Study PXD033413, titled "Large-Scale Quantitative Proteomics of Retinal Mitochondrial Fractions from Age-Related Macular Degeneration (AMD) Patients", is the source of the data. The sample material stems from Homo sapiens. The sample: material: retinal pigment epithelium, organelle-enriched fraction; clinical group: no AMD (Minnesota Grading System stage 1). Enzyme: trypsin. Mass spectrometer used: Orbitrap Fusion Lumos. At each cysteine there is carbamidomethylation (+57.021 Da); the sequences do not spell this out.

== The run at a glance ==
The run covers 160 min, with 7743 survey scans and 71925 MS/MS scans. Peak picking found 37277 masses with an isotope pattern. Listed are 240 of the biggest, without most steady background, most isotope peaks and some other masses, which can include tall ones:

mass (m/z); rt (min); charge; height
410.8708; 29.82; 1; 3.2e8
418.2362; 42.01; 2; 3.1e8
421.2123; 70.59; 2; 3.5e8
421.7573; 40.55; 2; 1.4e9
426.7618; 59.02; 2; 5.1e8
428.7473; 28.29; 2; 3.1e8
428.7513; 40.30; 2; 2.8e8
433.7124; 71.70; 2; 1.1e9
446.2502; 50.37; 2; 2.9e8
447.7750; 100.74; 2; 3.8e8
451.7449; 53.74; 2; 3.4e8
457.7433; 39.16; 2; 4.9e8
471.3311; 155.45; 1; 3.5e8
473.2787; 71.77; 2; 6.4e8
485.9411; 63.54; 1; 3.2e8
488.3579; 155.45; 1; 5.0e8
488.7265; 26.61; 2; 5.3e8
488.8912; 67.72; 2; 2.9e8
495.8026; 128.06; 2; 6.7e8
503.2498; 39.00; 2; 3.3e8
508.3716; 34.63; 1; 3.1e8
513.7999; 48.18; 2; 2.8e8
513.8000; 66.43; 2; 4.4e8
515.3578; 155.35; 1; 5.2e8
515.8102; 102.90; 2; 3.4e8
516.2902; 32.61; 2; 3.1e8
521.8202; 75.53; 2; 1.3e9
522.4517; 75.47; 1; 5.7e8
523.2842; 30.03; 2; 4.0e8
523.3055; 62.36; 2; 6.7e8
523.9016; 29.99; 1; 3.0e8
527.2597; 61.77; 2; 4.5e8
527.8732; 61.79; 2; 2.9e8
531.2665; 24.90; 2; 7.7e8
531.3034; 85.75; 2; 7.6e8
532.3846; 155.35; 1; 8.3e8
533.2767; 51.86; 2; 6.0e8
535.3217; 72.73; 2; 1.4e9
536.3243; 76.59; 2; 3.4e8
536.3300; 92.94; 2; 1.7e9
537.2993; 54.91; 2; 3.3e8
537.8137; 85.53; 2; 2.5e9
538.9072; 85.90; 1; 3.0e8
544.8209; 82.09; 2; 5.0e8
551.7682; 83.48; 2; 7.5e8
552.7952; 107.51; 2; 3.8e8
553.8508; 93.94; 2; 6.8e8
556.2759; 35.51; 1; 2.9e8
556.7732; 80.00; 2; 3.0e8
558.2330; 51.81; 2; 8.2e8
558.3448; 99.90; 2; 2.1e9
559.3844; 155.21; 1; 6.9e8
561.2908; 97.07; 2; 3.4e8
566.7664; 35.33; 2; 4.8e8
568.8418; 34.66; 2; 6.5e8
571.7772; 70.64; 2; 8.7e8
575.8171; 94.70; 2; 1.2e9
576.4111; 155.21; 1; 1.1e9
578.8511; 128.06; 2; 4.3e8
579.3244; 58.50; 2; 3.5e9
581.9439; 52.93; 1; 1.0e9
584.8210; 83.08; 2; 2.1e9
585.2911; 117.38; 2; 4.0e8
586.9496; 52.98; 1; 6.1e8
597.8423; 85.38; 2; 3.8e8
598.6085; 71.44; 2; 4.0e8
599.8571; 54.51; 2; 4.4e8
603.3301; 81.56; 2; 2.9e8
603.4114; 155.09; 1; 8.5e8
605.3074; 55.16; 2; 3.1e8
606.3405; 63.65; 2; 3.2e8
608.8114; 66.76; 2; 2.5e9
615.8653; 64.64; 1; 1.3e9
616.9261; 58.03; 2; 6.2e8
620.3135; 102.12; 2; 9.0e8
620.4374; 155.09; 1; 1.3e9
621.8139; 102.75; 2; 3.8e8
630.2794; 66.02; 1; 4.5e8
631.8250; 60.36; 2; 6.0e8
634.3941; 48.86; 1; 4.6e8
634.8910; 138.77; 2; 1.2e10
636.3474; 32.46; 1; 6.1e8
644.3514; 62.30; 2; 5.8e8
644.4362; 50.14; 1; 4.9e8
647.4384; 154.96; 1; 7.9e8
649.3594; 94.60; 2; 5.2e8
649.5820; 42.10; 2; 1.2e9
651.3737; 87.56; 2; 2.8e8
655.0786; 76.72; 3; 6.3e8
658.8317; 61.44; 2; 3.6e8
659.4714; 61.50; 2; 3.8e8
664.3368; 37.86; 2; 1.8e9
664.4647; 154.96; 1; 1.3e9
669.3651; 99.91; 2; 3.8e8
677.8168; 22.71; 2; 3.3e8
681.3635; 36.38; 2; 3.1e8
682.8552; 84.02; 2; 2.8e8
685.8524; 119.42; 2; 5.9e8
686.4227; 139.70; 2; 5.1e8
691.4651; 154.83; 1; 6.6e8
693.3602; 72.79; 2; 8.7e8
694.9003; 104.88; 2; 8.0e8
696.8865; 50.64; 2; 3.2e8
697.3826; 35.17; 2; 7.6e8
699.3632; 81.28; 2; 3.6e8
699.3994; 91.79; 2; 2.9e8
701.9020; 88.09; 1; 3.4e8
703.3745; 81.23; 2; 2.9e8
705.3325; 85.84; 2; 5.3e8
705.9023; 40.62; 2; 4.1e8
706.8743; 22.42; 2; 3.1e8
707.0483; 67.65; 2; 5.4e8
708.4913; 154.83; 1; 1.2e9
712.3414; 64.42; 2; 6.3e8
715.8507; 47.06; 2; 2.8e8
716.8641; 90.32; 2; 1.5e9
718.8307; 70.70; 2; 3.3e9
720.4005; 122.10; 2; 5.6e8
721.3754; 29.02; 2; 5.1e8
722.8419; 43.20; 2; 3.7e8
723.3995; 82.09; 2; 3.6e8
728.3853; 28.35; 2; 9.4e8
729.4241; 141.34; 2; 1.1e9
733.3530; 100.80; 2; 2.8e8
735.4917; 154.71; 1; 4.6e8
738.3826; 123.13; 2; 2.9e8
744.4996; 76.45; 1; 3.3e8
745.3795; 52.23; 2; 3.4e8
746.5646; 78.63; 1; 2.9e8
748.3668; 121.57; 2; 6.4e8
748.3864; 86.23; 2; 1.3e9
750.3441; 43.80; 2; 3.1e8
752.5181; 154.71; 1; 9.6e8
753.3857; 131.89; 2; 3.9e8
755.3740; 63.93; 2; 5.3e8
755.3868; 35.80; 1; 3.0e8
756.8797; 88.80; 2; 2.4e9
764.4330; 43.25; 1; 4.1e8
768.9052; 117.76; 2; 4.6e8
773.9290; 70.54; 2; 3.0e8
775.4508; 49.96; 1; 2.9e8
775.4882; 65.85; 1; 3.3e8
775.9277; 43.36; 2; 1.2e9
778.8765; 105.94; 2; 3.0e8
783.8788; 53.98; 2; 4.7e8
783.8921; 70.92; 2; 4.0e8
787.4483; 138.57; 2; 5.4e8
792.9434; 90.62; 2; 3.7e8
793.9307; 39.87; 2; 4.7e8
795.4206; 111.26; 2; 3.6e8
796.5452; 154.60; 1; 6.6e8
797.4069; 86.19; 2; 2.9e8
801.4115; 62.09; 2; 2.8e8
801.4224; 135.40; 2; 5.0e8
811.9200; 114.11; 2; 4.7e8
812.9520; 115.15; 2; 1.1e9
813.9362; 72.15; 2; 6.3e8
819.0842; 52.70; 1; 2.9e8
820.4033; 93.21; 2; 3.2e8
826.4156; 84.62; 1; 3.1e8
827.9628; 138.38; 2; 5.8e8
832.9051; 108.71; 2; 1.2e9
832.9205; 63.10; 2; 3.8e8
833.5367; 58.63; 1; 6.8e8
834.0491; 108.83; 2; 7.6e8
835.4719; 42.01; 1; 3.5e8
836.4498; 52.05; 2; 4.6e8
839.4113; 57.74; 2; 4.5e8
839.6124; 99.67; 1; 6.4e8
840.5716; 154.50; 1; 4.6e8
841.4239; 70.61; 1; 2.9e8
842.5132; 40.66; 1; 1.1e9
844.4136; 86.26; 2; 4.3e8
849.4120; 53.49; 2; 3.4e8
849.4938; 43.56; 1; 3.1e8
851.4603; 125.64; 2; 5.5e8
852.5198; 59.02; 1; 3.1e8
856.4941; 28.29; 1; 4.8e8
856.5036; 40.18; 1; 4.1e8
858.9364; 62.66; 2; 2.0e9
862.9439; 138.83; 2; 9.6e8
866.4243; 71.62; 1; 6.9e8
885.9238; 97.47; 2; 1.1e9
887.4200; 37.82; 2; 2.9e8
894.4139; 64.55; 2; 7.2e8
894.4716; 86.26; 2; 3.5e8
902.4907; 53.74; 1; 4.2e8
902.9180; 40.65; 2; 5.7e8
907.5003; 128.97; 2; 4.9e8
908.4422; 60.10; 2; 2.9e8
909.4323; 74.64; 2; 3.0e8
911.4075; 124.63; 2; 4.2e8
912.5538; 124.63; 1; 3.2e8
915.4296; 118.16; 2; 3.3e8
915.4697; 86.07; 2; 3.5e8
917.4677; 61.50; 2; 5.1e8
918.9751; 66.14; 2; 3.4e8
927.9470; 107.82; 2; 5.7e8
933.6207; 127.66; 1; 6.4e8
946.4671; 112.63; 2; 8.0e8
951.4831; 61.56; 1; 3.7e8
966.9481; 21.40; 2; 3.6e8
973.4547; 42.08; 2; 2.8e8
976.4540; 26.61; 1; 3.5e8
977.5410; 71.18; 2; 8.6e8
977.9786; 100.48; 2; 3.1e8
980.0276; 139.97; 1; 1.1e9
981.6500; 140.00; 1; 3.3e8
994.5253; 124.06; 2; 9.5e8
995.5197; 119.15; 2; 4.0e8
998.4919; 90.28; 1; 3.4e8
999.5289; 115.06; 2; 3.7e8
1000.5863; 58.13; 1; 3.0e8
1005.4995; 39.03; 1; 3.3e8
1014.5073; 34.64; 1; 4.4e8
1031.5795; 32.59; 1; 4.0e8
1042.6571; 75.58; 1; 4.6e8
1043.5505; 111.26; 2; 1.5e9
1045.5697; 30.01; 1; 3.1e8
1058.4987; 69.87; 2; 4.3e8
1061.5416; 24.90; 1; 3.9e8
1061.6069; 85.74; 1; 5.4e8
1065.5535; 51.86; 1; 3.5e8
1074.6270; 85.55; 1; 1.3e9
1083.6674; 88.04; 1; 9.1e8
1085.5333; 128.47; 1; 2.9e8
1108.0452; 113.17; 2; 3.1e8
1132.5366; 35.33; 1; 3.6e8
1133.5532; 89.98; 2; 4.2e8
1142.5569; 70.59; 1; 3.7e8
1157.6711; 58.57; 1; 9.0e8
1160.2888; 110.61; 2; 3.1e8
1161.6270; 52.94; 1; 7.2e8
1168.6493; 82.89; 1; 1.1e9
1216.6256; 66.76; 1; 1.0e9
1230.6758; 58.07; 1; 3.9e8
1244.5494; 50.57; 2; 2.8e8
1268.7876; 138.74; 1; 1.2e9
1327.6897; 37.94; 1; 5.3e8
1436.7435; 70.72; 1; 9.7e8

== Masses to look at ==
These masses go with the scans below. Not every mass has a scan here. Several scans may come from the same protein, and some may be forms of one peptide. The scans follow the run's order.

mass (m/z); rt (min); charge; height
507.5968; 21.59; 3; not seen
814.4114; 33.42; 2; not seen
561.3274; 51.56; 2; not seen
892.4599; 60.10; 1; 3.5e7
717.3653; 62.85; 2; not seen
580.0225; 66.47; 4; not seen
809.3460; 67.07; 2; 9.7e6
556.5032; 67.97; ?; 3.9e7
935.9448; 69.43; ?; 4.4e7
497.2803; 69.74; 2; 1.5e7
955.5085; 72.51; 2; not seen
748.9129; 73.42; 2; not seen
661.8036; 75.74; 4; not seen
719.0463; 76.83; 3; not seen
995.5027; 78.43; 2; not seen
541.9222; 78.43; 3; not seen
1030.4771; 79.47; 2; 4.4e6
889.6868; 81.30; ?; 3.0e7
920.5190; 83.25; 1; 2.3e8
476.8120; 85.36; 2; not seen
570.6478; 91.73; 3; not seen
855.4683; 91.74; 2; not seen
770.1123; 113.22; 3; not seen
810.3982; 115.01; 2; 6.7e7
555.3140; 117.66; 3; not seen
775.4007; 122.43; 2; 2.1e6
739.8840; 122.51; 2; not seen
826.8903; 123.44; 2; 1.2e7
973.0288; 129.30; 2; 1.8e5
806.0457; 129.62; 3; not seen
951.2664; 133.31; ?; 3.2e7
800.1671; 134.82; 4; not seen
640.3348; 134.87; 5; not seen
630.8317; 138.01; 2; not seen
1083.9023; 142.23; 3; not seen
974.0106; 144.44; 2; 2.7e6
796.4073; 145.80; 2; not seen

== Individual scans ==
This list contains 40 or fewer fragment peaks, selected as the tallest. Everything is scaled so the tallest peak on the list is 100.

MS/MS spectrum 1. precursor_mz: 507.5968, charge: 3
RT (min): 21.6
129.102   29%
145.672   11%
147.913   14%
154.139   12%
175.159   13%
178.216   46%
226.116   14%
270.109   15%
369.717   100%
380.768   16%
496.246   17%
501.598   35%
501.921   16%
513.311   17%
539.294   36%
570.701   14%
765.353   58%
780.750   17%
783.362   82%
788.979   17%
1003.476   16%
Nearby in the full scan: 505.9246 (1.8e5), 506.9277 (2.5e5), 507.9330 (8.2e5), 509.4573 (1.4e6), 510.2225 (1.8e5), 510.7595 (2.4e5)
Annotation:
129.102 y1-H2O
226.116 int PQ
270.109 int PGD
369.717 y6^2
496.246 b4-H2O
501.598 p-H2O^3
501.921 p-NH3^3
513.311 y4
765.353 b7-H2O
783.362 b7
Likeliest peptide: EDIRPGDPQHTKK (confidence 60%); else something unlisted (confidence 40%)

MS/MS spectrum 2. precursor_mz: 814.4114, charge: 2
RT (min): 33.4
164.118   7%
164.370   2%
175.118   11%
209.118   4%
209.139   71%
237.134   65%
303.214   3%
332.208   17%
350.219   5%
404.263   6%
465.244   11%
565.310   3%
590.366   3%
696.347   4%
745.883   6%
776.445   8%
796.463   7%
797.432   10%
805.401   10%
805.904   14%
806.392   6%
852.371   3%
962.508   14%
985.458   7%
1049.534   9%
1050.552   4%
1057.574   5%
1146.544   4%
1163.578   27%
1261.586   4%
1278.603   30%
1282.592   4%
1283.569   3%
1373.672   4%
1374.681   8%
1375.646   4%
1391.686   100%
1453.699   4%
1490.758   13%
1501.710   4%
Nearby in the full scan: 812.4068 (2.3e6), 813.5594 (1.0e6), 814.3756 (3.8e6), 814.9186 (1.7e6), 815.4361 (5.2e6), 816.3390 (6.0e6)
Annotation:
175.118 y1
209.139 a2
237.134 b2
303.214 y2
332.208 b3-H2O
350.219 b3
404.263 y3
465.244 b4
590.366 y5
696.347 y12^2
745.883 y13^2
776.445 y6
805.401 p-H2O^2
805.904 p-NH3^2
962.508 y8
1049.534 y9
1146.544 y10-NH3
1163.578 y10
1261.586 y11-NH3
1278.603 y11
1373.672 y12-H2O
1391.686 y12
1453.699 b13
1490.758 y13
Likeliest peptide: HVLDNSGEWSVTKR (confidence 99%)

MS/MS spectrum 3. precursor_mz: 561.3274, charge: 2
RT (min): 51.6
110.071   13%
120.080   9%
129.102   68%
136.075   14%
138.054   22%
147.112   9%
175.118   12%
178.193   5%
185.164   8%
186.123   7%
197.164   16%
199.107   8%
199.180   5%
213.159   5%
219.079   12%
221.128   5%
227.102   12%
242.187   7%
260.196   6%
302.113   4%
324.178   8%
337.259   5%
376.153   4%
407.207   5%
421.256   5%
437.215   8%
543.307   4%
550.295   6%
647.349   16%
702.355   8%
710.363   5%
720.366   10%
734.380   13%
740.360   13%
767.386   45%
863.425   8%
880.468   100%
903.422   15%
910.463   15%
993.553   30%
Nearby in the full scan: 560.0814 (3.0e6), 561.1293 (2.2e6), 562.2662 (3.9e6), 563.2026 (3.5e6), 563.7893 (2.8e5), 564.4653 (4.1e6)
Annotation:
136.075 imm(Y)
175.118 y1
242.187 b2
337.259 b3-H2O
710.363 y5
767.386 y6
880.468 y7
993.553 y8
Likeliest peptide: KILGYMQLR (confidence 99%)
Looks chimeric with: AVEHPSVPESPEFVR (3+), giving y3 421.256, b4 437.215, y4 550.295, y5 647.349, b7 720.366, y6 734.380, y7 863.425

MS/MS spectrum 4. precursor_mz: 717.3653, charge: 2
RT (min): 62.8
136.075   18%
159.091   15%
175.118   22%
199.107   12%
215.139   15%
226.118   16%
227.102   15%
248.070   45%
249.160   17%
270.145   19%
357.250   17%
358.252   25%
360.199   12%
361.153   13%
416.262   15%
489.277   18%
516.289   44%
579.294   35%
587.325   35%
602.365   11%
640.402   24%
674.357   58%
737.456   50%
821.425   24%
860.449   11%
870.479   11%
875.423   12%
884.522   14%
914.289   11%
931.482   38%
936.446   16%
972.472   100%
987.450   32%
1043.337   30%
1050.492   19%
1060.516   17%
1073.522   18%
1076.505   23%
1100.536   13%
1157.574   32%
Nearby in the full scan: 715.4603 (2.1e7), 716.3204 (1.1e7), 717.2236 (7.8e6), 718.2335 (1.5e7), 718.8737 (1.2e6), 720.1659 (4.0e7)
Annotation:
136.075 imm(Y)
175.118 y1
249.160 a2
489.277 y5
579.294 y11^2
602.365 y6
860.449 y8
931.482 y9
1060.516 y10
1073.522 b10
1157.574 y11
Likeliest peptide: LYPEAEEIGASVR (confidence 99%)
Looks chimeric with: LTGFHETSNINDFSAGVANR (3+), giving b2 215.139, y3 360.199, y5 516.289, y6 587.325, y7 674.357, y8 821.425, y9 936.446, b9 987.450, y10 1050.492, b10 1100.536

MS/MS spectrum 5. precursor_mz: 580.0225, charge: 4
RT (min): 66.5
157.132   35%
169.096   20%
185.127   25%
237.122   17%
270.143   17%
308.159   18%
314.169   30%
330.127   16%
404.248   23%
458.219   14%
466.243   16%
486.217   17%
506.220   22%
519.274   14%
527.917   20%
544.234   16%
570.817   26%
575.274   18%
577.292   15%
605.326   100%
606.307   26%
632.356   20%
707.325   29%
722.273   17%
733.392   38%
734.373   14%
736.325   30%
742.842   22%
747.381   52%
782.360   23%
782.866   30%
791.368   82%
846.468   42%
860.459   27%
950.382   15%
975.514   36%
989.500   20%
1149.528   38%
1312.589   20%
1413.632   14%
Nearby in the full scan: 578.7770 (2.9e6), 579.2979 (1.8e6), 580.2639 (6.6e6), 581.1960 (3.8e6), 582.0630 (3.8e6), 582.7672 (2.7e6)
Annotation:
169.096 int PA
270.143 int PAT
330.127 int DDV
404.248 y3
458.219 int KDDV
506.220 b4
519.274 y4
527.917 y13^3
575.274 y9^2
632.356 y5
707.325 y11^2
722.273 int PATYCE
736.325 b6
742.842 y12^2
747.381 y6
782.360 y13-H2O^2
782.866 y13-NH3^2
791.368 y13^2
860.459 y7
989.500 y8
1149.528 y9
1312.589 y10
1413.632 y11
Likeliest peptide: FKDDVMPATYCEIDLDKEK (confidence 99%)

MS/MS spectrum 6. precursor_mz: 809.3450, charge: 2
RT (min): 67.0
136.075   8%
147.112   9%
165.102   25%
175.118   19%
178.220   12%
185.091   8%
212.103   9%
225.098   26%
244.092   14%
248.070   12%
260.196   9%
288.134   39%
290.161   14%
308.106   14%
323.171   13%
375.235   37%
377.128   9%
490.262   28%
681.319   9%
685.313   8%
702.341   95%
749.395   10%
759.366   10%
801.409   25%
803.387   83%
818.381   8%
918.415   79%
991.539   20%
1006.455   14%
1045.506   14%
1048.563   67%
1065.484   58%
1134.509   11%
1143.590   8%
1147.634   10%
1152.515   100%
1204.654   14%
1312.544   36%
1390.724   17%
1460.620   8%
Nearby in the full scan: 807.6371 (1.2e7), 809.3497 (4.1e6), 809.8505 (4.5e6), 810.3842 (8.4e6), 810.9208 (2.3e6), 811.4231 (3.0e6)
Annotation:
175.118 y1
248.070 int CS
288.134 b3-H2O
308.106 int FC
375.235 y3
490.262 y4
685.313 y6-NH3
702.341 y6
803.387 y7
918.415 y8
1065.484 y9
1134.509 y10-H2O
1152.515 y10
1312.544 y11
Likeliest peptide: GTFCSFDTPDDSIR (confidence 99%)
Looks chimeric with: HSLPSGLGLSETQITSHGFDNTK (3+), giving y1 147.112, b2 225.098, y6 681.319, b8 749.395, y7 818.381, y9 1006.455

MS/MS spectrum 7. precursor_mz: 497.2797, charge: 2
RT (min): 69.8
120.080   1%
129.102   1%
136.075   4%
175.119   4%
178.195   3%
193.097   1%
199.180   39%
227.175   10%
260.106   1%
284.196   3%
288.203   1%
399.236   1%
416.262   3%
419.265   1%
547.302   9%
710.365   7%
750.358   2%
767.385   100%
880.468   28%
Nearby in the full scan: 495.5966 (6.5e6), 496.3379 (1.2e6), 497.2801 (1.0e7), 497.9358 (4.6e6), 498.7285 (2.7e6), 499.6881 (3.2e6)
Against scan 3, this peptide measures about 128.10 Da lighter. Shared peaks include that scan's y1, y5, y6 and y7.
Annotation:
136.075 imm(Y)
175.119 y1
199.180 a2
227.175 b2
260.106 int MQ
284.196 b3
288.203 y2
399.236 y3-NH3
416.262 y3
547.302 y4
710.365 y5
750.358 y6-NH3
767.385 y6
880.468 y7
Likeliest peptide: ILGYMQLR (confidence 99%)

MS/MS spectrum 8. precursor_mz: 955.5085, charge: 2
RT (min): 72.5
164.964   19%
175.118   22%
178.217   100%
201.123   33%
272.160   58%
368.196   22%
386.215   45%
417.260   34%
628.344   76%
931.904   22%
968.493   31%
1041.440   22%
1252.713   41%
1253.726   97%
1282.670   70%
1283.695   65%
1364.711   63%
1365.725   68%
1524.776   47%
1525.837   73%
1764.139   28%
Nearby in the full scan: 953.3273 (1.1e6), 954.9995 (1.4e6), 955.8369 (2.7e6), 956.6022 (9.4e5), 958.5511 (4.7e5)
Annotation:
175.118 y1
386.215 y4
417.260 b3
628.344 y6
968.493 y9
1282.670 b11
1364.711 y13
1365.725 y13+i
1524.776 b13
Likeliest peptide: FLREPVVTPQDLEGPGR (confidence 90%)

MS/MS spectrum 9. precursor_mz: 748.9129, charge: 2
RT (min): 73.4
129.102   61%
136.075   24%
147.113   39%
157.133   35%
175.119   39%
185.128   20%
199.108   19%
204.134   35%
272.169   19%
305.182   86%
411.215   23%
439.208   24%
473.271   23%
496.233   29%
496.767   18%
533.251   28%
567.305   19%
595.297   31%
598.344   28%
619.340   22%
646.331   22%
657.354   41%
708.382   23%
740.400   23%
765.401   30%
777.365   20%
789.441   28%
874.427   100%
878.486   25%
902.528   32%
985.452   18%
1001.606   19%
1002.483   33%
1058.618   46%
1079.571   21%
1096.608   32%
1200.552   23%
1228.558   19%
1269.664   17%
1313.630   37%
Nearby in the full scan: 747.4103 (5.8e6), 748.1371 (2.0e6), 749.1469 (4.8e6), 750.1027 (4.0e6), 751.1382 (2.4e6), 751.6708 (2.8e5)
Annotation:
129.102 y1-H2O
147.113 y1
204.134 y2
305.182 y3
411.215 a4
439.208 b4
496.233 b5
496.767 b10^2
567.305 a6
595.297 b6
598.344 y12^2
619.340 y6
708.382 b7
740.400 p-NH3^2
765.401 b8
789.441 y8
878.486 b9
902.528 y9
1001.606 y10
1058.618 y11
1079.571 b11
Likeliest peptide: PGFHGVLGINSITGK (confidence 99%)

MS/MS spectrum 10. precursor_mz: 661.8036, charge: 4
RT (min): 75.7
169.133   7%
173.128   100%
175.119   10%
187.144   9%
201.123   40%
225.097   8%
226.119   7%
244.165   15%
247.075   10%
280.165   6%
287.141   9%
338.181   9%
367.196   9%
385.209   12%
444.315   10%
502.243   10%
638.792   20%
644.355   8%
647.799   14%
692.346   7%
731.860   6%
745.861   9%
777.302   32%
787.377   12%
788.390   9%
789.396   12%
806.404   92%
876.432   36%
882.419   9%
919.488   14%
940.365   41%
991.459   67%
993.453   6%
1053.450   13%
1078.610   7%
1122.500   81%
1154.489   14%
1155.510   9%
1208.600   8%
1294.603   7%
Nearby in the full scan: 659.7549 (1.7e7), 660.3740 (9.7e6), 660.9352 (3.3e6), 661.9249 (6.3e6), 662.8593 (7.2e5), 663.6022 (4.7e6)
Annotation:
338.181 int ISH
385.209 int TSPV
502.243 y4
638.792 b11-H2O^2
647.799 b11^2
745.861 b13^2
777.302 y6
787.377 b14-H2O^2
882.419 b7
940.365 y7
1053.450 y8
1154.489 y9
Likeliest peptide: KFCFDAISHTSPVTLYDCHSMK (confidence 90%)

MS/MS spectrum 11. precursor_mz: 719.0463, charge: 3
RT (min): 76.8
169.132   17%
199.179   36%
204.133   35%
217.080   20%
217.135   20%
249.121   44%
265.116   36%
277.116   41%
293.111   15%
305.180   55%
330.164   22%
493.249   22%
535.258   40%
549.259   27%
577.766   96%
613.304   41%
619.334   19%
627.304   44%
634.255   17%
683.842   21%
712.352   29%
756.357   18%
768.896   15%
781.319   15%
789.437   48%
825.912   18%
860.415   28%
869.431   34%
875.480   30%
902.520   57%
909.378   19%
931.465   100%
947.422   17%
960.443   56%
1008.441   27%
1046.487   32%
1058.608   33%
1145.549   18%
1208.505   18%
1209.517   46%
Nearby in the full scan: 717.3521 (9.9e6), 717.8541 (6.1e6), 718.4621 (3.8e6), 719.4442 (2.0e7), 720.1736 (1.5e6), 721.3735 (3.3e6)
Compared with scan 9, the neutral mass is about 658.31 Da heavier. Shared peaks include that scan's y2, y3, y6, y8, y9 and y11. Moved by the same mass, divided by the ion's charge: scan 9's b10^2 to 825.912 (b15^2 here).
Annotation:
204.133 y2
249.121 a2
277.116 b2
305.180 y3
549.259 b9^2
577.766 b10^2
619.334 y6
627.304 b11^2
683.842 b12^2
712.352 b13^2
756.357 b6
768.896 b14^2
789.437 y8
825.912 b15^2
860.415 b16-H2O^2
869.431 b16^2
875.480 y17^2
902.520 y9
960.443 b8
1058.608 y11
Likeliest peptide: FEEPRPGFHGVLGINSITGK (confidence 99%)

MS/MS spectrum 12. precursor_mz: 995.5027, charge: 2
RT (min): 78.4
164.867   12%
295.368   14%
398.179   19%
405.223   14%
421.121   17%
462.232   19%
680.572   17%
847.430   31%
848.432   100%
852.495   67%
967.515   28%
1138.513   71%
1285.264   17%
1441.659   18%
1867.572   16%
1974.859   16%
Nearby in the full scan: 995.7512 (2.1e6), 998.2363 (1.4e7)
Annotation:
405.223 a3
852.495 y7
967.515 y8
1138.513 b9
Likeliest peptide: RFEIEYQGDPELQPIR (confidence 60%); else something unlisted (confidence 40%)

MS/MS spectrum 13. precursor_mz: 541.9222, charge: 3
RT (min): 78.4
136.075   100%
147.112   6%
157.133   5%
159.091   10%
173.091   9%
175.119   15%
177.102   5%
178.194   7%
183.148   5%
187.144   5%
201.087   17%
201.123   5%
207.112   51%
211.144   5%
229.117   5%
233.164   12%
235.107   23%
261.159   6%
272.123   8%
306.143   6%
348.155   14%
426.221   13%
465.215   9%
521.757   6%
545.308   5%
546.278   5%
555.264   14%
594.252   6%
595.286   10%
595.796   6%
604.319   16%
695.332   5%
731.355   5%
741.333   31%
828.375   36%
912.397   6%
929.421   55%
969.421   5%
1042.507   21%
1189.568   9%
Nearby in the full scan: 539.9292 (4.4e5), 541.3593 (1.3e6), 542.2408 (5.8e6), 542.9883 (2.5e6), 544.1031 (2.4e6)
Annotation:
136.075 imm(Y)
159.091 imm(W)
173.091 int AE-CO
175.119 y1
201.087 int AE
207.112 a2
233.164 int FL-CO
235.107 b2
261.159 int FL
272.123 int AAE
306.143 b3
348.155 int AEF
426.221 y3
465.215 y7^2
521.757 y8^2
555.264 y4
595.286 y9^2
695.332 b6
741.333 y5
828.375 y6
912.397 y7-NH3
929.421 y7
1042.507 y8
1189.568 y9
Likeliest peptide: YAAEFLTSWENHR (confidence 99%)

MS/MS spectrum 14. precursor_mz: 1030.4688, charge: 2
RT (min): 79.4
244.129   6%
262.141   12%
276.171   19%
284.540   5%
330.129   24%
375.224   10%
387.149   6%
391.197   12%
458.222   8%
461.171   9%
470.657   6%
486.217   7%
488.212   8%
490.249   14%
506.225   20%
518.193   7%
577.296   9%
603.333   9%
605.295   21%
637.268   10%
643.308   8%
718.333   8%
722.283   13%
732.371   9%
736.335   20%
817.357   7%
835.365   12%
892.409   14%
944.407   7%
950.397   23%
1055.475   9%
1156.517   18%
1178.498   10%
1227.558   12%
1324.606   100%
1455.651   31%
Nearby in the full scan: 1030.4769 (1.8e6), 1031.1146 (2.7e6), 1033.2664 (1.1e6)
Compared with scan 5, the neutral mass is about 257.14 Da lighter. The peaks in common include scan 5's b4 and b6. Moved by the same mass: scan 5's y4 to 262.141 (y2 here), y5 to 375.224 (y3 here), y6 to 490.249 (y4 here), y7 to 603.333 (y5 here), y8 to 732.371 (y6 here).
Annotation:
244.129 y2-H2O
262.141 y2
276.171 b2
330.129 int DDV
375.224 y3
391.197 b3
458.222 int KDDV
461.171 int DDVM
488.212 b4-H2O
490.249 y4
506.225 b4
518.193 int CEID
577.296 a5
603.333 y5
605.295 b5
718.333 b6-H2O
722.283 int PATYCE
732.371 y6
736.335 b6
835.365 y14^2
892.409 y7
1055.475 y8
1156.517 y9
1227.558 y10
1324.606 y11
1455.651 y12
Likeliest peptide: FKDDVMPATYCEIDLDK (confidence 99%)

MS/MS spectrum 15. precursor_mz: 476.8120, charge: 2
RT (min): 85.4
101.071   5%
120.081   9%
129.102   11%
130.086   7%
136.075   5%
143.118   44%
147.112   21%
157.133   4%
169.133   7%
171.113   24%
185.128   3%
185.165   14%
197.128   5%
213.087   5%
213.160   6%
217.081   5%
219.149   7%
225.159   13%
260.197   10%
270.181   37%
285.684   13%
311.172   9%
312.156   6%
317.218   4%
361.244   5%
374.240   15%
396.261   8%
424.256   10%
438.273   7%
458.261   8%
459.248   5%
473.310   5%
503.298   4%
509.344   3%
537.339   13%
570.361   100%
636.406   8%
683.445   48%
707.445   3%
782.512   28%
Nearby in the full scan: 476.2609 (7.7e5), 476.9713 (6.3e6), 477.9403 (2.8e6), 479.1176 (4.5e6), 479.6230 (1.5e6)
Annotation:
129.102 y1-H2O
130.086 y1-NH3
143.118 a2
147.112 y1
169.133 int PV-CO
171.113 b2
185.165 int LV-CO
197.128 int PV
213.160 int LV
260.197 y2
270.181 b3
285.684 y6^2
311.172 int PVGG
317.218 y3
374.240 y4
424.256 int PVGGI
473.310 y5
570.361 y6
636.406 b7
683.445 y7
782.512 y8
Likeliest peptide: GLVLPVGGIK (confidence 99%)

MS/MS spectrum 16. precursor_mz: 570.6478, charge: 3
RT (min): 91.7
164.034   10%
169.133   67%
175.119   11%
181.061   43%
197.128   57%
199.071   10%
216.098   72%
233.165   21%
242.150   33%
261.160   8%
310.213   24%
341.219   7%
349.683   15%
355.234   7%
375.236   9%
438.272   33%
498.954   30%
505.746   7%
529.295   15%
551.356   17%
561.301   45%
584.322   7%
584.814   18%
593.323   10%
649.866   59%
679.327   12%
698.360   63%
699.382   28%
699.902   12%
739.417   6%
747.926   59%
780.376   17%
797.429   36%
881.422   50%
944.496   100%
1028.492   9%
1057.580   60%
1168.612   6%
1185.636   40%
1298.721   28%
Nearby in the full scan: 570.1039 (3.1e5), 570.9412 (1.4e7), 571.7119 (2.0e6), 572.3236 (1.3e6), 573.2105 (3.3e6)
Annotation:
169.133 int PV-CO
175.119 y1
197.128 int PV
199.071 b2-NH3
216.098 b2
242.150 int LQ
310.213 int PVL
341.219 int VLQ
349.683 y6^2
355.234 int LQI
375.236 y3
438.272 int QPVL
498.954 y13^3
529.295 y9^2
551.356 int PVLQI
561.301 y5
584.322 y10-H2O^2
584.814 y10-NH3^2
593.323 y10^2
649.866 y11^2
698.360 y6
739.417 y13-NH3^2
747.926 y13^2
797.429 y7
944.496 y8
1057.580 y9
1168.612 y10-NH3
1185.636 y10
1298.721 y11
Likeliest peptide: SQPVLQIFVHGESLR (confidence 99%)
Looks chimeric with: LFTTMELMR (2+), giving b2 261.160, y5 679.327, y6 780.376, y7 881.422, y8 1028.492

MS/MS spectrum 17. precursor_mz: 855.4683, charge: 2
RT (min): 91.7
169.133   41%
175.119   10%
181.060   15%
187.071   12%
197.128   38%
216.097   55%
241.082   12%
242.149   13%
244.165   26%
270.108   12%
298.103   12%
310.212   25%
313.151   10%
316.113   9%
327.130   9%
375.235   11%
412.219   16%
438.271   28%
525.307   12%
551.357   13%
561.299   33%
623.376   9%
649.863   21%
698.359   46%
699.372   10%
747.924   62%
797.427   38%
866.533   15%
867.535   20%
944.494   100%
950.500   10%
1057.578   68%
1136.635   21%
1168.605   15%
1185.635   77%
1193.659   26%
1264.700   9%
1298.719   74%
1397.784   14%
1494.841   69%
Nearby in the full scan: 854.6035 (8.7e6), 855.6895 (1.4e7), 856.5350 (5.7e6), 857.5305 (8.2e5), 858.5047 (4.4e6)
Same neutral mass as scan 16, in a different charge state and at about the same time. Recurring here: scan 16's y6, y7, y8, y9, y10, y11, y11^2 and y13^2.
Annotation:
169.133 int PV-CO
175.119 y1
187.071 int GE
197.128 int PV
216.097 b2
242.149 int LQ
310.212 int PVL
313.151 b3
375.235 y3
412.219 b4
438.271 int QPVL
525.307 b5
551.357 int PVLQI
561.299 y5
649.863 y11^2
698.359 y6
747.924 y13^2
797.427 y7
944.494 y8
1057.578 y9
1168.605 y10-NH3
1185.635 y10
1298.719 y11
1397.784 y12
1494.841 y13
Likeliest peptide: SQPVLQIFVHGESLR (confidence 99%)

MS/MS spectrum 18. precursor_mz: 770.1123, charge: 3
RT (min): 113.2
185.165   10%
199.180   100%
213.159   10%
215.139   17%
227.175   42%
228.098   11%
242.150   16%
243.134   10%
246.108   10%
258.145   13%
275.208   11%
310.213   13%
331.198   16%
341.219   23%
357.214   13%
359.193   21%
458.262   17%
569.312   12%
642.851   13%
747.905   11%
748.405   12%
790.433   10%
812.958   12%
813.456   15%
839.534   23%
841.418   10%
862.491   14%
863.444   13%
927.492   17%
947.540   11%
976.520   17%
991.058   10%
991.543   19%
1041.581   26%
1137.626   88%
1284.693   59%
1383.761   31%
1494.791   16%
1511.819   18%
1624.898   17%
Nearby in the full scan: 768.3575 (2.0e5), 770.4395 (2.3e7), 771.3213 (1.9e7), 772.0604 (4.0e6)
Annotation:
185.165 int IV-CO
199.180 a2
213.159 int IV
215.139 int LT
227.175 b2
228.098 int TSG-H2O
242.150 int IQ
246.108 int TSG
258.145 int SGI
275.208 y2
310.213 b3-H2O
341.219 int VIQ
357.214 int SGIV
359.193 int LTSG
569.312 y10^2
642.851 y11^2
747.905 y13-NH3^2
748.405 y13-NH3^2+i
790.433 y7
812.958 y14^2
813.456 y14^2+i
862.491 y15^2
927.492 y8
947.540 y17^2
991.058 y18^2
1041.581 y19^2
1137.626 y10
1284.693 y11
1383.761 y12
1494.791 y13-NH3
1511.819 y13
1624.898 y14
Likeliest peptide: LLTSGIVIQVFPLHDSEALKK (confidence 99%)

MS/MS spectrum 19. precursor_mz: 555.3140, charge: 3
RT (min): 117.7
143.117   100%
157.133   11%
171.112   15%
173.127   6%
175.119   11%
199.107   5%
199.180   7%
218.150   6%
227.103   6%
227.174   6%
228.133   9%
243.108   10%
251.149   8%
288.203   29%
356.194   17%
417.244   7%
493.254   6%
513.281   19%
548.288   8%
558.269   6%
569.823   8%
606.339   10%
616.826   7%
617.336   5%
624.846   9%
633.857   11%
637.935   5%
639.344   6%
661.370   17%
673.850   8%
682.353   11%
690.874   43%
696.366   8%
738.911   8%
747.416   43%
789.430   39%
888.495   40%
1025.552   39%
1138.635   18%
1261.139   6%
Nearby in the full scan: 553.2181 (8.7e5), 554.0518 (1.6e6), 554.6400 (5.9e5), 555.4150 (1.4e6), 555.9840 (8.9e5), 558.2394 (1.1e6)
Annotation:
143.117 a2
171.112 b2
175.119 y1
199.180 int IL-CO
227.174 int IL
228.133 int LN
243.108 int NQ
251.149 int LH
288.203 y2
356.194 int LNQ
417.244 y3
493.254 int NQLH
513.281 y8^2
548.288 y4
569.823 y9^2
624.846 y10-H2O^2
633.857 y10^2
661.370 y5
682.353 y11-NH3^2
690.874 y11^2
738.911 y12-NH3^2
747.416 y12^2
789.430 y6
888.495 y7
1025.552 y8
1138.635 y9
Likeliest peptide: GILNQLHVQLMELR (confidence 99%)

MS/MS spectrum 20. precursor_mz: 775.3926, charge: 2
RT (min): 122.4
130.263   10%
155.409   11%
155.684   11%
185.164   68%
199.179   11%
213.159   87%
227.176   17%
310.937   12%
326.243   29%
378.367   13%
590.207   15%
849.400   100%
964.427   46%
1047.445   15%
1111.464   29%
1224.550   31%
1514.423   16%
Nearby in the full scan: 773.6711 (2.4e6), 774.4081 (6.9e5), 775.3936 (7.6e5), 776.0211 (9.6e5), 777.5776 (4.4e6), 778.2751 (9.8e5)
Annotation:
185.164 a2
199.179 int II-CO
213.159 b2
227.176 int II
326.243 b3
590.207 int PFDDD
849.400 y7
964.427 y8
1111.464 y9
1224.550 y10
Likeliest peptide: VIILM(+15.99)DPFDDDLK (confidence 90%)

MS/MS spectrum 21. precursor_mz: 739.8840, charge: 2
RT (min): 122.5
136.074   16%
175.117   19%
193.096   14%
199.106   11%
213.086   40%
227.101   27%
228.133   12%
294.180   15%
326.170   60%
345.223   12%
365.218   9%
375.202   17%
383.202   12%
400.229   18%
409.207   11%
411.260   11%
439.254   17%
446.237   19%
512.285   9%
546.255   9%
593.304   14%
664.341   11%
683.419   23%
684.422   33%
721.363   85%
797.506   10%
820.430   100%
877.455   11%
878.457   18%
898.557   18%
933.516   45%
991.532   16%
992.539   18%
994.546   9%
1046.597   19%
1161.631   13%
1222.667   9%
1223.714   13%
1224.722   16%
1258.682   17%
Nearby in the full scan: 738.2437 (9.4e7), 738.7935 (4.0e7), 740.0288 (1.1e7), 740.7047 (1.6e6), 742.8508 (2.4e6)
Annotation:
136.074 imm(Y)
175.117 y1
193.096 a2
213.086 int PD
228.133 int VGA
326.170 int PDL
375.202 int VGAF
439.254 int PDLI
446.237 y4
546.255 b5
593.304 y5
664.341 y6
721.363 y7
820.430 y8
933.516 y9
1046.597 y10
1161.631 y11
1258.682 y12
Likeliest peptide: GYPDLIVGAFGVDR (confidence 99%)

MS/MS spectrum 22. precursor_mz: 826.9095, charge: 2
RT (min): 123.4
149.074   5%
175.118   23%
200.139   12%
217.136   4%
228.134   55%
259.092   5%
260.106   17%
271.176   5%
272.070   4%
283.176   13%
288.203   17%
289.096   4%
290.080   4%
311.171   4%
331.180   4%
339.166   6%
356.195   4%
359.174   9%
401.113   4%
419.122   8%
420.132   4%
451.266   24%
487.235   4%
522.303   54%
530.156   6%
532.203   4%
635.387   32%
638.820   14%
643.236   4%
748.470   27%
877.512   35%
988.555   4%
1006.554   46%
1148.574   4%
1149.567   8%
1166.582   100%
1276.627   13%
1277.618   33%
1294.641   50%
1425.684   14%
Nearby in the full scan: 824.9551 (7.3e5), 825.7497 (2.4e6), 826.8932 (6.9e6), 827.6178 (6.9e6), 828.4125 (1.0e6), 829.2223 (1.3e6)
Annotation:
175.118 y1
200.139 a3
228.134 b3
259.092 int EE
260.106 int MQ
271.176 y2-NH3
272.070 int CE-H2O
288.203 y2
289.096 int QC
290.080 int CE
331.180 a4
359.174 b4
401.113 int CEE-H2O
419.122 int CEE
451.266 y3
487.235 b5
522.303 y4
532.203 int CEEL
635.387 y5
638.820 y10-H2O^2
748.470 y6
877.512 y7
1006.554 y8
1148.574 y9-H2O
1149.567 y9-NH3
1166.582 y9
1276.627 y10-H2O
1277.618 y10-NH3
1294.641 y10
1425.684 y11
Likeliest peptide: GGLMQCEELIAYLR (confidence 99%)

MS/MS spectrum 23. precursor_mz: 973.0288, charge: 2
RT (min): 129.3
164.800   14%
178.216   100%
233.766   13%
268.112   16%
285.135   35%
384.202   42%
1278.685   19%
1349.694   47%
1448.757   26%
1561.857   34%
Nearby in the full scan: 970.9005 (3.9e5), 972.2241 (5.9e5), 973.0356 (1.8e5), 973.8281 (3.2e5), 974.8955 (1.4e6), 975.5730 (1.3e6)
Annotation:
285.135 b2
384.202 b3
1278.685 y11
1349.694 y12
1448.757 y13
1561.857 y14
Likeliest peptide: FHVLVASQDFVESVLVR (confidence 90%)

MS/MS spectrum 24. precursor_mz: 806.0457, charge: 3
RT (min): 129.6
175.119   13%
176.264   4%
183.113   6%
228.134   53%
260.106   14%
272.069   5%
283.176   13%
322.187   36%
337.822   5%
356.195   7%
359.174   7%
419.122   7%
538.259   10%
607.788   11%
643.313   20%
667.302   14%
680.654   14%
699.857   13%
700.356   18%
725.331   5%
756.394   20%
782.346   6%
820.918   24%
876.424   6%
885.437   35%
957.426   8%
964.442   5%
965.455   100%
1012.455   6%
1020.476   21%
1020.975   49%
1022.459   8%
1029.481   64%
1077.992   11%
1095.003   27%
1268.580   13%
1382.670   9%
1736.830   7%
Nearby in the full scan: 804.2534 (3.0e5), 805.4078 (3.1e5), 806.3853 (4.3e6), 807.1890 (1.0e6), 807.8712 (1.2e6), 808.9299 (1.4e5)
Compared with scan 22, the neutral mass is about 763.31 Da heavier. Recurring here: scan 22's b3, b4 and y1.
Annotation:
175.119 y1
228.134 b3
260.106 int MQ
322.187 y2
359.174 b4
419.122 int CEE
538.259 y4
607.788 y9^2
643.313 y10^2
667.302 y5
699.857 y11^2
700.356 y11^2+i
756.394 y12^2
820.918 y13^2
876.424 y14-H2O^2
885.437 y14^2
965.455 y15^2
1020.476 y16-H2O^2
1020.975 y16-NH3^2
1029.481 y16^2
1095.003 y17^2
1268.580 y10-NH3
Likeliest peptide: GGLMQCEELIAYLRDESEFR (confidence 99%)

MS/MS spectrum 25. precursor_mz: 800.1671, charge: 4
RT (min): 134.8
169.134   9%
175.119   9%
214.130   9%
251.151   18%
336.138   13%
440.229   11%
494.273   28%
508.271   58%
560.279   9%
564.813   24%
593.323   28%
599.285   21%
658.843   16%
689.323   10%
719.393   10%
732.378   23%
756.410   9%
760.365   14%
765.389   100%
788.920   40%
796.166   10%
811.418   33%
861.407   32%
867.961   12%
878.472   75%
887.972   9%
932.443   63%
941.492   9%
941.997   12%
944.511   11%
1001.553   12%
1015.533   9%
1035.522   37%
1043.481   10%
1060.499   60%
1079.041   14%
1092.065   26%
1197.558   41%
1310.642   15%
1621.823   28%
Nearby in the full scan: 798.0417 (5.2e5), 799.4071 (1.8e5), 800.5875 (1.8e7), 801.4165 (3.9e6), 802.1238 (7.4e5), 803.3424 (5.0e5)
Annotation:
175.119 y1
214.130 b2
251.151 int LH
336.138 int GMF
440.229 b4
508.271 b9^2
560.279 y4
564.813 b10^2
593.323 b11^2
599.285 y10^2
658.843 b12^2
689.323 y5
732.378 b13^2
760.365 y6
765.389 b7
788.920 b14^2
811.418 y14^2
861.407 y7
867.961 y15^2
878.472 b8
887.972 b16^2
932.443 y8
941.492 y16^2
941.997 y16^2+i
944.511 b17^2
1015.533 b9
1035.522 y18^2
1043.481 y9-NH3
1060.499 y9
1092.065 y19^2
1197.558 y10
1310.642 y11
1621.823 y14
Likeliest peptide: GRPEPLDLHLGMFLPTLLHQATAEQQER (confidence 99%)

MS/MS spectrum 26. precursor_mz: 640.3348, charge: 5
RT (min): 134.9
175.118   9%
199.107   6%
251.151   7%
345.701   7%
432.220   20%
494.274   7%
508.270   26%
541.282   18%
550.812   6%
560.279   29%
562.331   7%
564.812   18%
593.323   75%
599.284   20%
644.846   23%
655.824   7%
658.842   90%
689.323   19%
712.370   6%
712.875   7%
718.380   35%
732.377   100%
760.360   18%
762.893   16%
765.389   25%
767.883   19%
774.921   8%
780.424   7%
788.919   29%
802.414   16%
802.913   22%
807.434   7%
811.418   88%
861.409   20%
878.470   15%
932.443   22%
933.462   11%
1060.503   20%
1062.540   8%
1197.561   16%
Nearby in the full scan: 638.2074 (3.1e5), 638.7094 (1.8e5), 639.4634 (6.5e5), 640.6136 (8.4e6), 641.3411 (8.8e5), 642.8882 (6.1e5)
Same neutral mass as scan 25, at another charge and at about the same time. Shared peaks include that scan's y5, y6, y7, y8, y9, y10, y10^2 and y14^2.
Annotation:
175.118 y1
199.107 int PT
251.151 int LH
432.220 y3
508.270 b9^2
541.282 y14^3
560.279 y4
562.331 int PTLLH
564.812 b10^2
593.323 b11^2
599.284 y10^2
655.824 y11^2
658.842 b12^2
689.323 y5
712.370 y12^2
712.875 y12^2+i
732.377 b13^2
760.360 y6
762.893 y13^2
765.389 b7
788.919 b14^2
802.414 y14-H2O^2
802.913 y14-NH3^2
811.418 y14^2
861.409 y7
878.470 b8
932.443 y8
1060.503 y9
1197.561 y10
Likeliest peptide: GRPEPLDLHLGMFLPTLLHQATAEQQER (confidence 99%)

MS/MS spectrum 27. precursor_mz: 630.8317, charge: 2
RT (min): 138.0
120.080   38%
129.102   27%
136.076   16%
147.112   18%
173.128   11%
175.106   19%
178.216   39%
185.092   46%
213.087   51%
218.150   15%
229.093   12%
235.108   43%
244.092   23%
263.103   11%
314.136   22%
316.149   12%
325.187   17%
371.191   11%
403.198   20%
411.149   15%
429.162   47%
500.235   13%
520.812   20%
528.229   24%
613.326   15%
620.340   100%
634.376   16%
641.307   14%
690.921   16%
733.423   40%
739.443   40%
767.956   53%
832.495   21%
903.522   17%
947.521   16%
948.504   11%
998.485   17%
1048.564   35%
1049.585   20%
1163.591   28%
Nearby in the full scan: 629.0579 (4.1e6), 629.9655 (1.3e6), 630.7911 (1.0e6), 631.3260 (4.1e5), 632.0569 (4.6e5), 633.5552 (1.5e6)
Annotation:
120.080 imm(F)
129.102 y1-H2O
147.112 y1
185.092 a2
213.087 b2
218.150 y2
235.108 int SF
314.136 b3
316.149 int TDV
403.198 int PSFA
411.149 b4-H2O
429.162 b4
500.235 a5
528.229 b5
620.340 y6
641.307 b6
733.423 y7
832.495 y8
947.521 y9
1048.564 y10
1163.591 y11
Likeliest peptide: PDTDVLPSFAAK (confidence 90%)

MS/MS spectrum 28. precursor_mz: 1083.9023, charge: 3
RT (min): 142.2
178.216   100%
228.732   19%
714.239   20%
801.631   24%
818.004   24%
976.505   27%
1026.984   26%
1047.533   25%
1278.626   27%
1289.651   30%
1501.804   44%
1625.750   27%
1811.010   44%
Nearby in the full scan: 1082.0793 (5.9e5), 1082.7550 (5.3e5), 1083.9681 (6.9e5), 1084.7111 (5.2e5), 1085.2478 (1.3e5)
Annotation:
976.505 y8
1047.533 y9
1289.651 y11
1501.804 y13
1811.010 y16
Likeliest peptide: VTLSALDTSESSFTPLVVIELAQDVKEETK (confidence 60%); else something unlisted (confidence 40%)

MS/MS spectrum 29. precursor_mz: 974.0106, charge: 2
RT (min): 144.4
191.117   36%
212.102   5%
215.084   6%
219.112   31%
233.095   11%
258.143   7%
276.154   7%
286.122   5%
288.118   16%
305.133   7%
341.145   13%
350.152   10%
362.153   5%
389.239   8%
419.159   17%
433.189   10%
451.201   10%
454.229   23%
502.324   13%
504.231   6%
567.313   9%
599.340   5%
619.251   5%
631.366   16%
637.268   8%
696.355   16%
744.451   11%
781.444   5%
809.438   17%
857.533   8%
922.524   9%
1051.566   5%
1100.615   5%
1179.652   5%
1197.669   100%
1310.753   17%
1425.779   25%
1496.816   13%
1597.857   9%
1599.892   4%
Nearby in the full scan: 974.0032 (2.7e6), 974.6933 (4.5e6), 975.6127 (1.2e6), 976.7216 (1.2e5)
Annotation:
191.117 a2
212.102 int PN
215.084 int MT-H2O
219.112 b2
233.095 int MT
258.143 y2-H2O
276.154 y2
288.118 int TAD
341.145 int PNE
350.152 b3
389.239 y3
419.159 int MTAD
433.189 b4-H2O
451.201 b4
454.229 int LPNE
502.324 y4
504.231 b5-H2O
567.313 int PNELI
599.340 y10^2
619.251 b6-H2O
631.366 y5
637.268 b6
696.355 int PNELIE
744.451 y6
857.533 y7
1100.615 y9
1179.652 y10-H2O
1197.669 y10
1310.753 y11
1425.779 y12
1496.816 y13
1597.857 y14
Likeliest peptide: AFMTADLPNELIELLEK (confidence 99%)

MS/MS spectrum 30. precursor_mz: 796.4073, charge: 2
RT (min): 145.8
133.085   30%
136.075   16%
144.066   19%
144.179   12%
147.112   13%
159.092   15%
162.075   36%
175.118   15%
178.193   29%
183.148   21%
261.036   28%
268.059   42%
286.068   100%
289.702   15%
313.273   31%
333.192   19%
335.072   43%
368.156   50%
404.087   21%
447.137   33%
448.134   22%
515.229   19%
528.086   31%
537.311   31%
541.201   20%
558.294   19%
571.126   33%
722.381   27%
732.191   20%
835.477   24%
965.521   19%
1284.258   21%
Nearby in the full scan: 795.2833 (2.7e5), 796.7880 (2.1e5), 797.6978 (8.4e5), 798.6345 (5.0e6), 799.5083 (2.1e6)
Annotation:
175.118 y1
333.192 y3
368.156 b3
515.229 b4
558.294 y5-NH3
722.381 y6
835.477 y7
Likeliest peptide: (-17.03)-QQQFLEIFLEGTR (confidence 99%)

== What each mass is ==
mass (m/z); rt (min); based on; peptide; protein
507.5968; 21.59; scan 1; EDIRPGDPQHTKK (uncertain); GALNT10, if the peptide is right
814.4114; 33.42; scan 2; HVLDNSGEWSVTKR; DCAKD
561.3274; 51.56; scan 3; KILGYMQLR; MT-ND1
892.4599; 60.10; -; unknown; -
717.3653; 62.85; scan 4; LYPEAEEIGASVR; RUFY2
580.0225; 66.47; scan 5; FKDDVMPATYCEIDLDKEK; TM9SF3
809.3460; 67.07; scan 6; GTFCSFDTPDDSIR; ABAT
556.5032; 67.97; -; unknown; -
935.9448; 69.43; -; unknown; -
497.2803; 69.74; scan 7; ILGYMQLR; MT-ND1
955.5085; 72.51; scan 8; FLREPVVTPQDLEGPGR; MAP1S
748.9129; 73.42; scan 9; PGFHGVLGINSITGK; ANO10
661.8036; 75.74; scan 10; KFCFDAISHTSPVTLYDCHSMK; GALNT10
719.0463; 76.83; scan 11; FEEPRPGFHGVLGINSITGK; ANO10
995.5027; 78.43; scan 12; RFEIEYQGDPELQPIR (uncertain); SMPD4, if the peptide is right
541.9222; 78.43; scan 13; YAAEFLTSWENHR; ANO10
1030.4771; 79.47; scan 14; FKDDVMPATYCEIDLDK; TM9SF3
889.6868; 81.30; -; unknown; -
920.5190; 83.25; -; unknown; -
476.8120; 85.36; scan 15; GLVLPVGGIK; LONP2
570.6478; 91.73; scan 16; SQPVLQIFVHGESLR; ACSL5
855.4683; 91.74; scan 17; SQPVLQIFVHGESLR; ACSL5
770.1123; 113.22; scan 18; LLTSGIVIQVFPLHDSEALKK; ANO10
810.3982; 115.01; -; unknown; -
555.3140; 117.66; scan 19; GILNQLHVQLMELR; SULF1
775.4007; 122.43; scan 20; VIILM(+15.99)DPFDDDLK; ACSL5
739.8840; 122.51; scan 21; GYPDLIVGAFGVDR; ITGAV
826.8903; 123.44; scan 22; GGLMQCEELIAYLR; ITGAV
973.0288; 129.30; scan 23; FHVLVASQDFVESVLVR; TOM1
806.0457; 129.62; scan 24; GGLMQCEELIAYLRDESEFR; ITGAV
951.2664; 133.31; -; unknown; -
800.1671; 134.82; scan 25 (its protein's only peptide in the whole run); GRPEPLDLHLGMFLPTLLHQATAEQQER; ACOX1 (or a close relative) (rests on one peptide)
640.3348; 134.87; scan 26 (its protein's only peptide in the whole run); GRPEPLDLHLGMFLPTLLHQATAEQQER; ACOX1 (or a close relative) (rests on one peptide)
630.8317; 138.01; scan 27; PDTDVLPSFAAK; ACSL5
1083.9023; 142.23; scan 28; VTLSALDTSESSFTPLVVIELAQDVKEETK (uncertain); ANO10, if the peptide is right
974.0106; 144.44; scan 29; AFMTADLPNELIELLEK; CLTC (or a close relative)
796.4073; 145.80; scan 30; (-17.03)-QQQFLEIFLEGTR; GPAM

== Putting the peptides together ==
- Scans 3 and 7: 2 peptides of NADH-ubiquinone oxidoreductase chain 1 (MT-ND1, P03886). These scans cover residues 26-34 of its 318 residues.
- Scans 5 and 14: 2 peptides of Transmembrane 9 superfamily member 3 (TM9SF3, Q9HD45). These scans cover residues 98-116 of its 589 residues.
- Scans 9, 11, 13 and 18: 4 peptides of Anoctamin-10 (ANO10, Q9NW15). These scans cover residues 161-181, 281-300 and 379-391 of its 660 residues. Scan 28 may belong here too.
- Scans 16, 17, 20 and 27: 3 peptides of Long-chain-fatty-acid--CoA ligase 5 (ACSL5, Q9ULC5). These scans cover residues 208-220, 565-579 and 588-599 of its 683 residues.
- Scans 21, 22 and 24: 3 peptides of Integrin alpha-V (ITGAV, P06756). These scans cover residues 448-461 and 560-579 of its 1048 residues.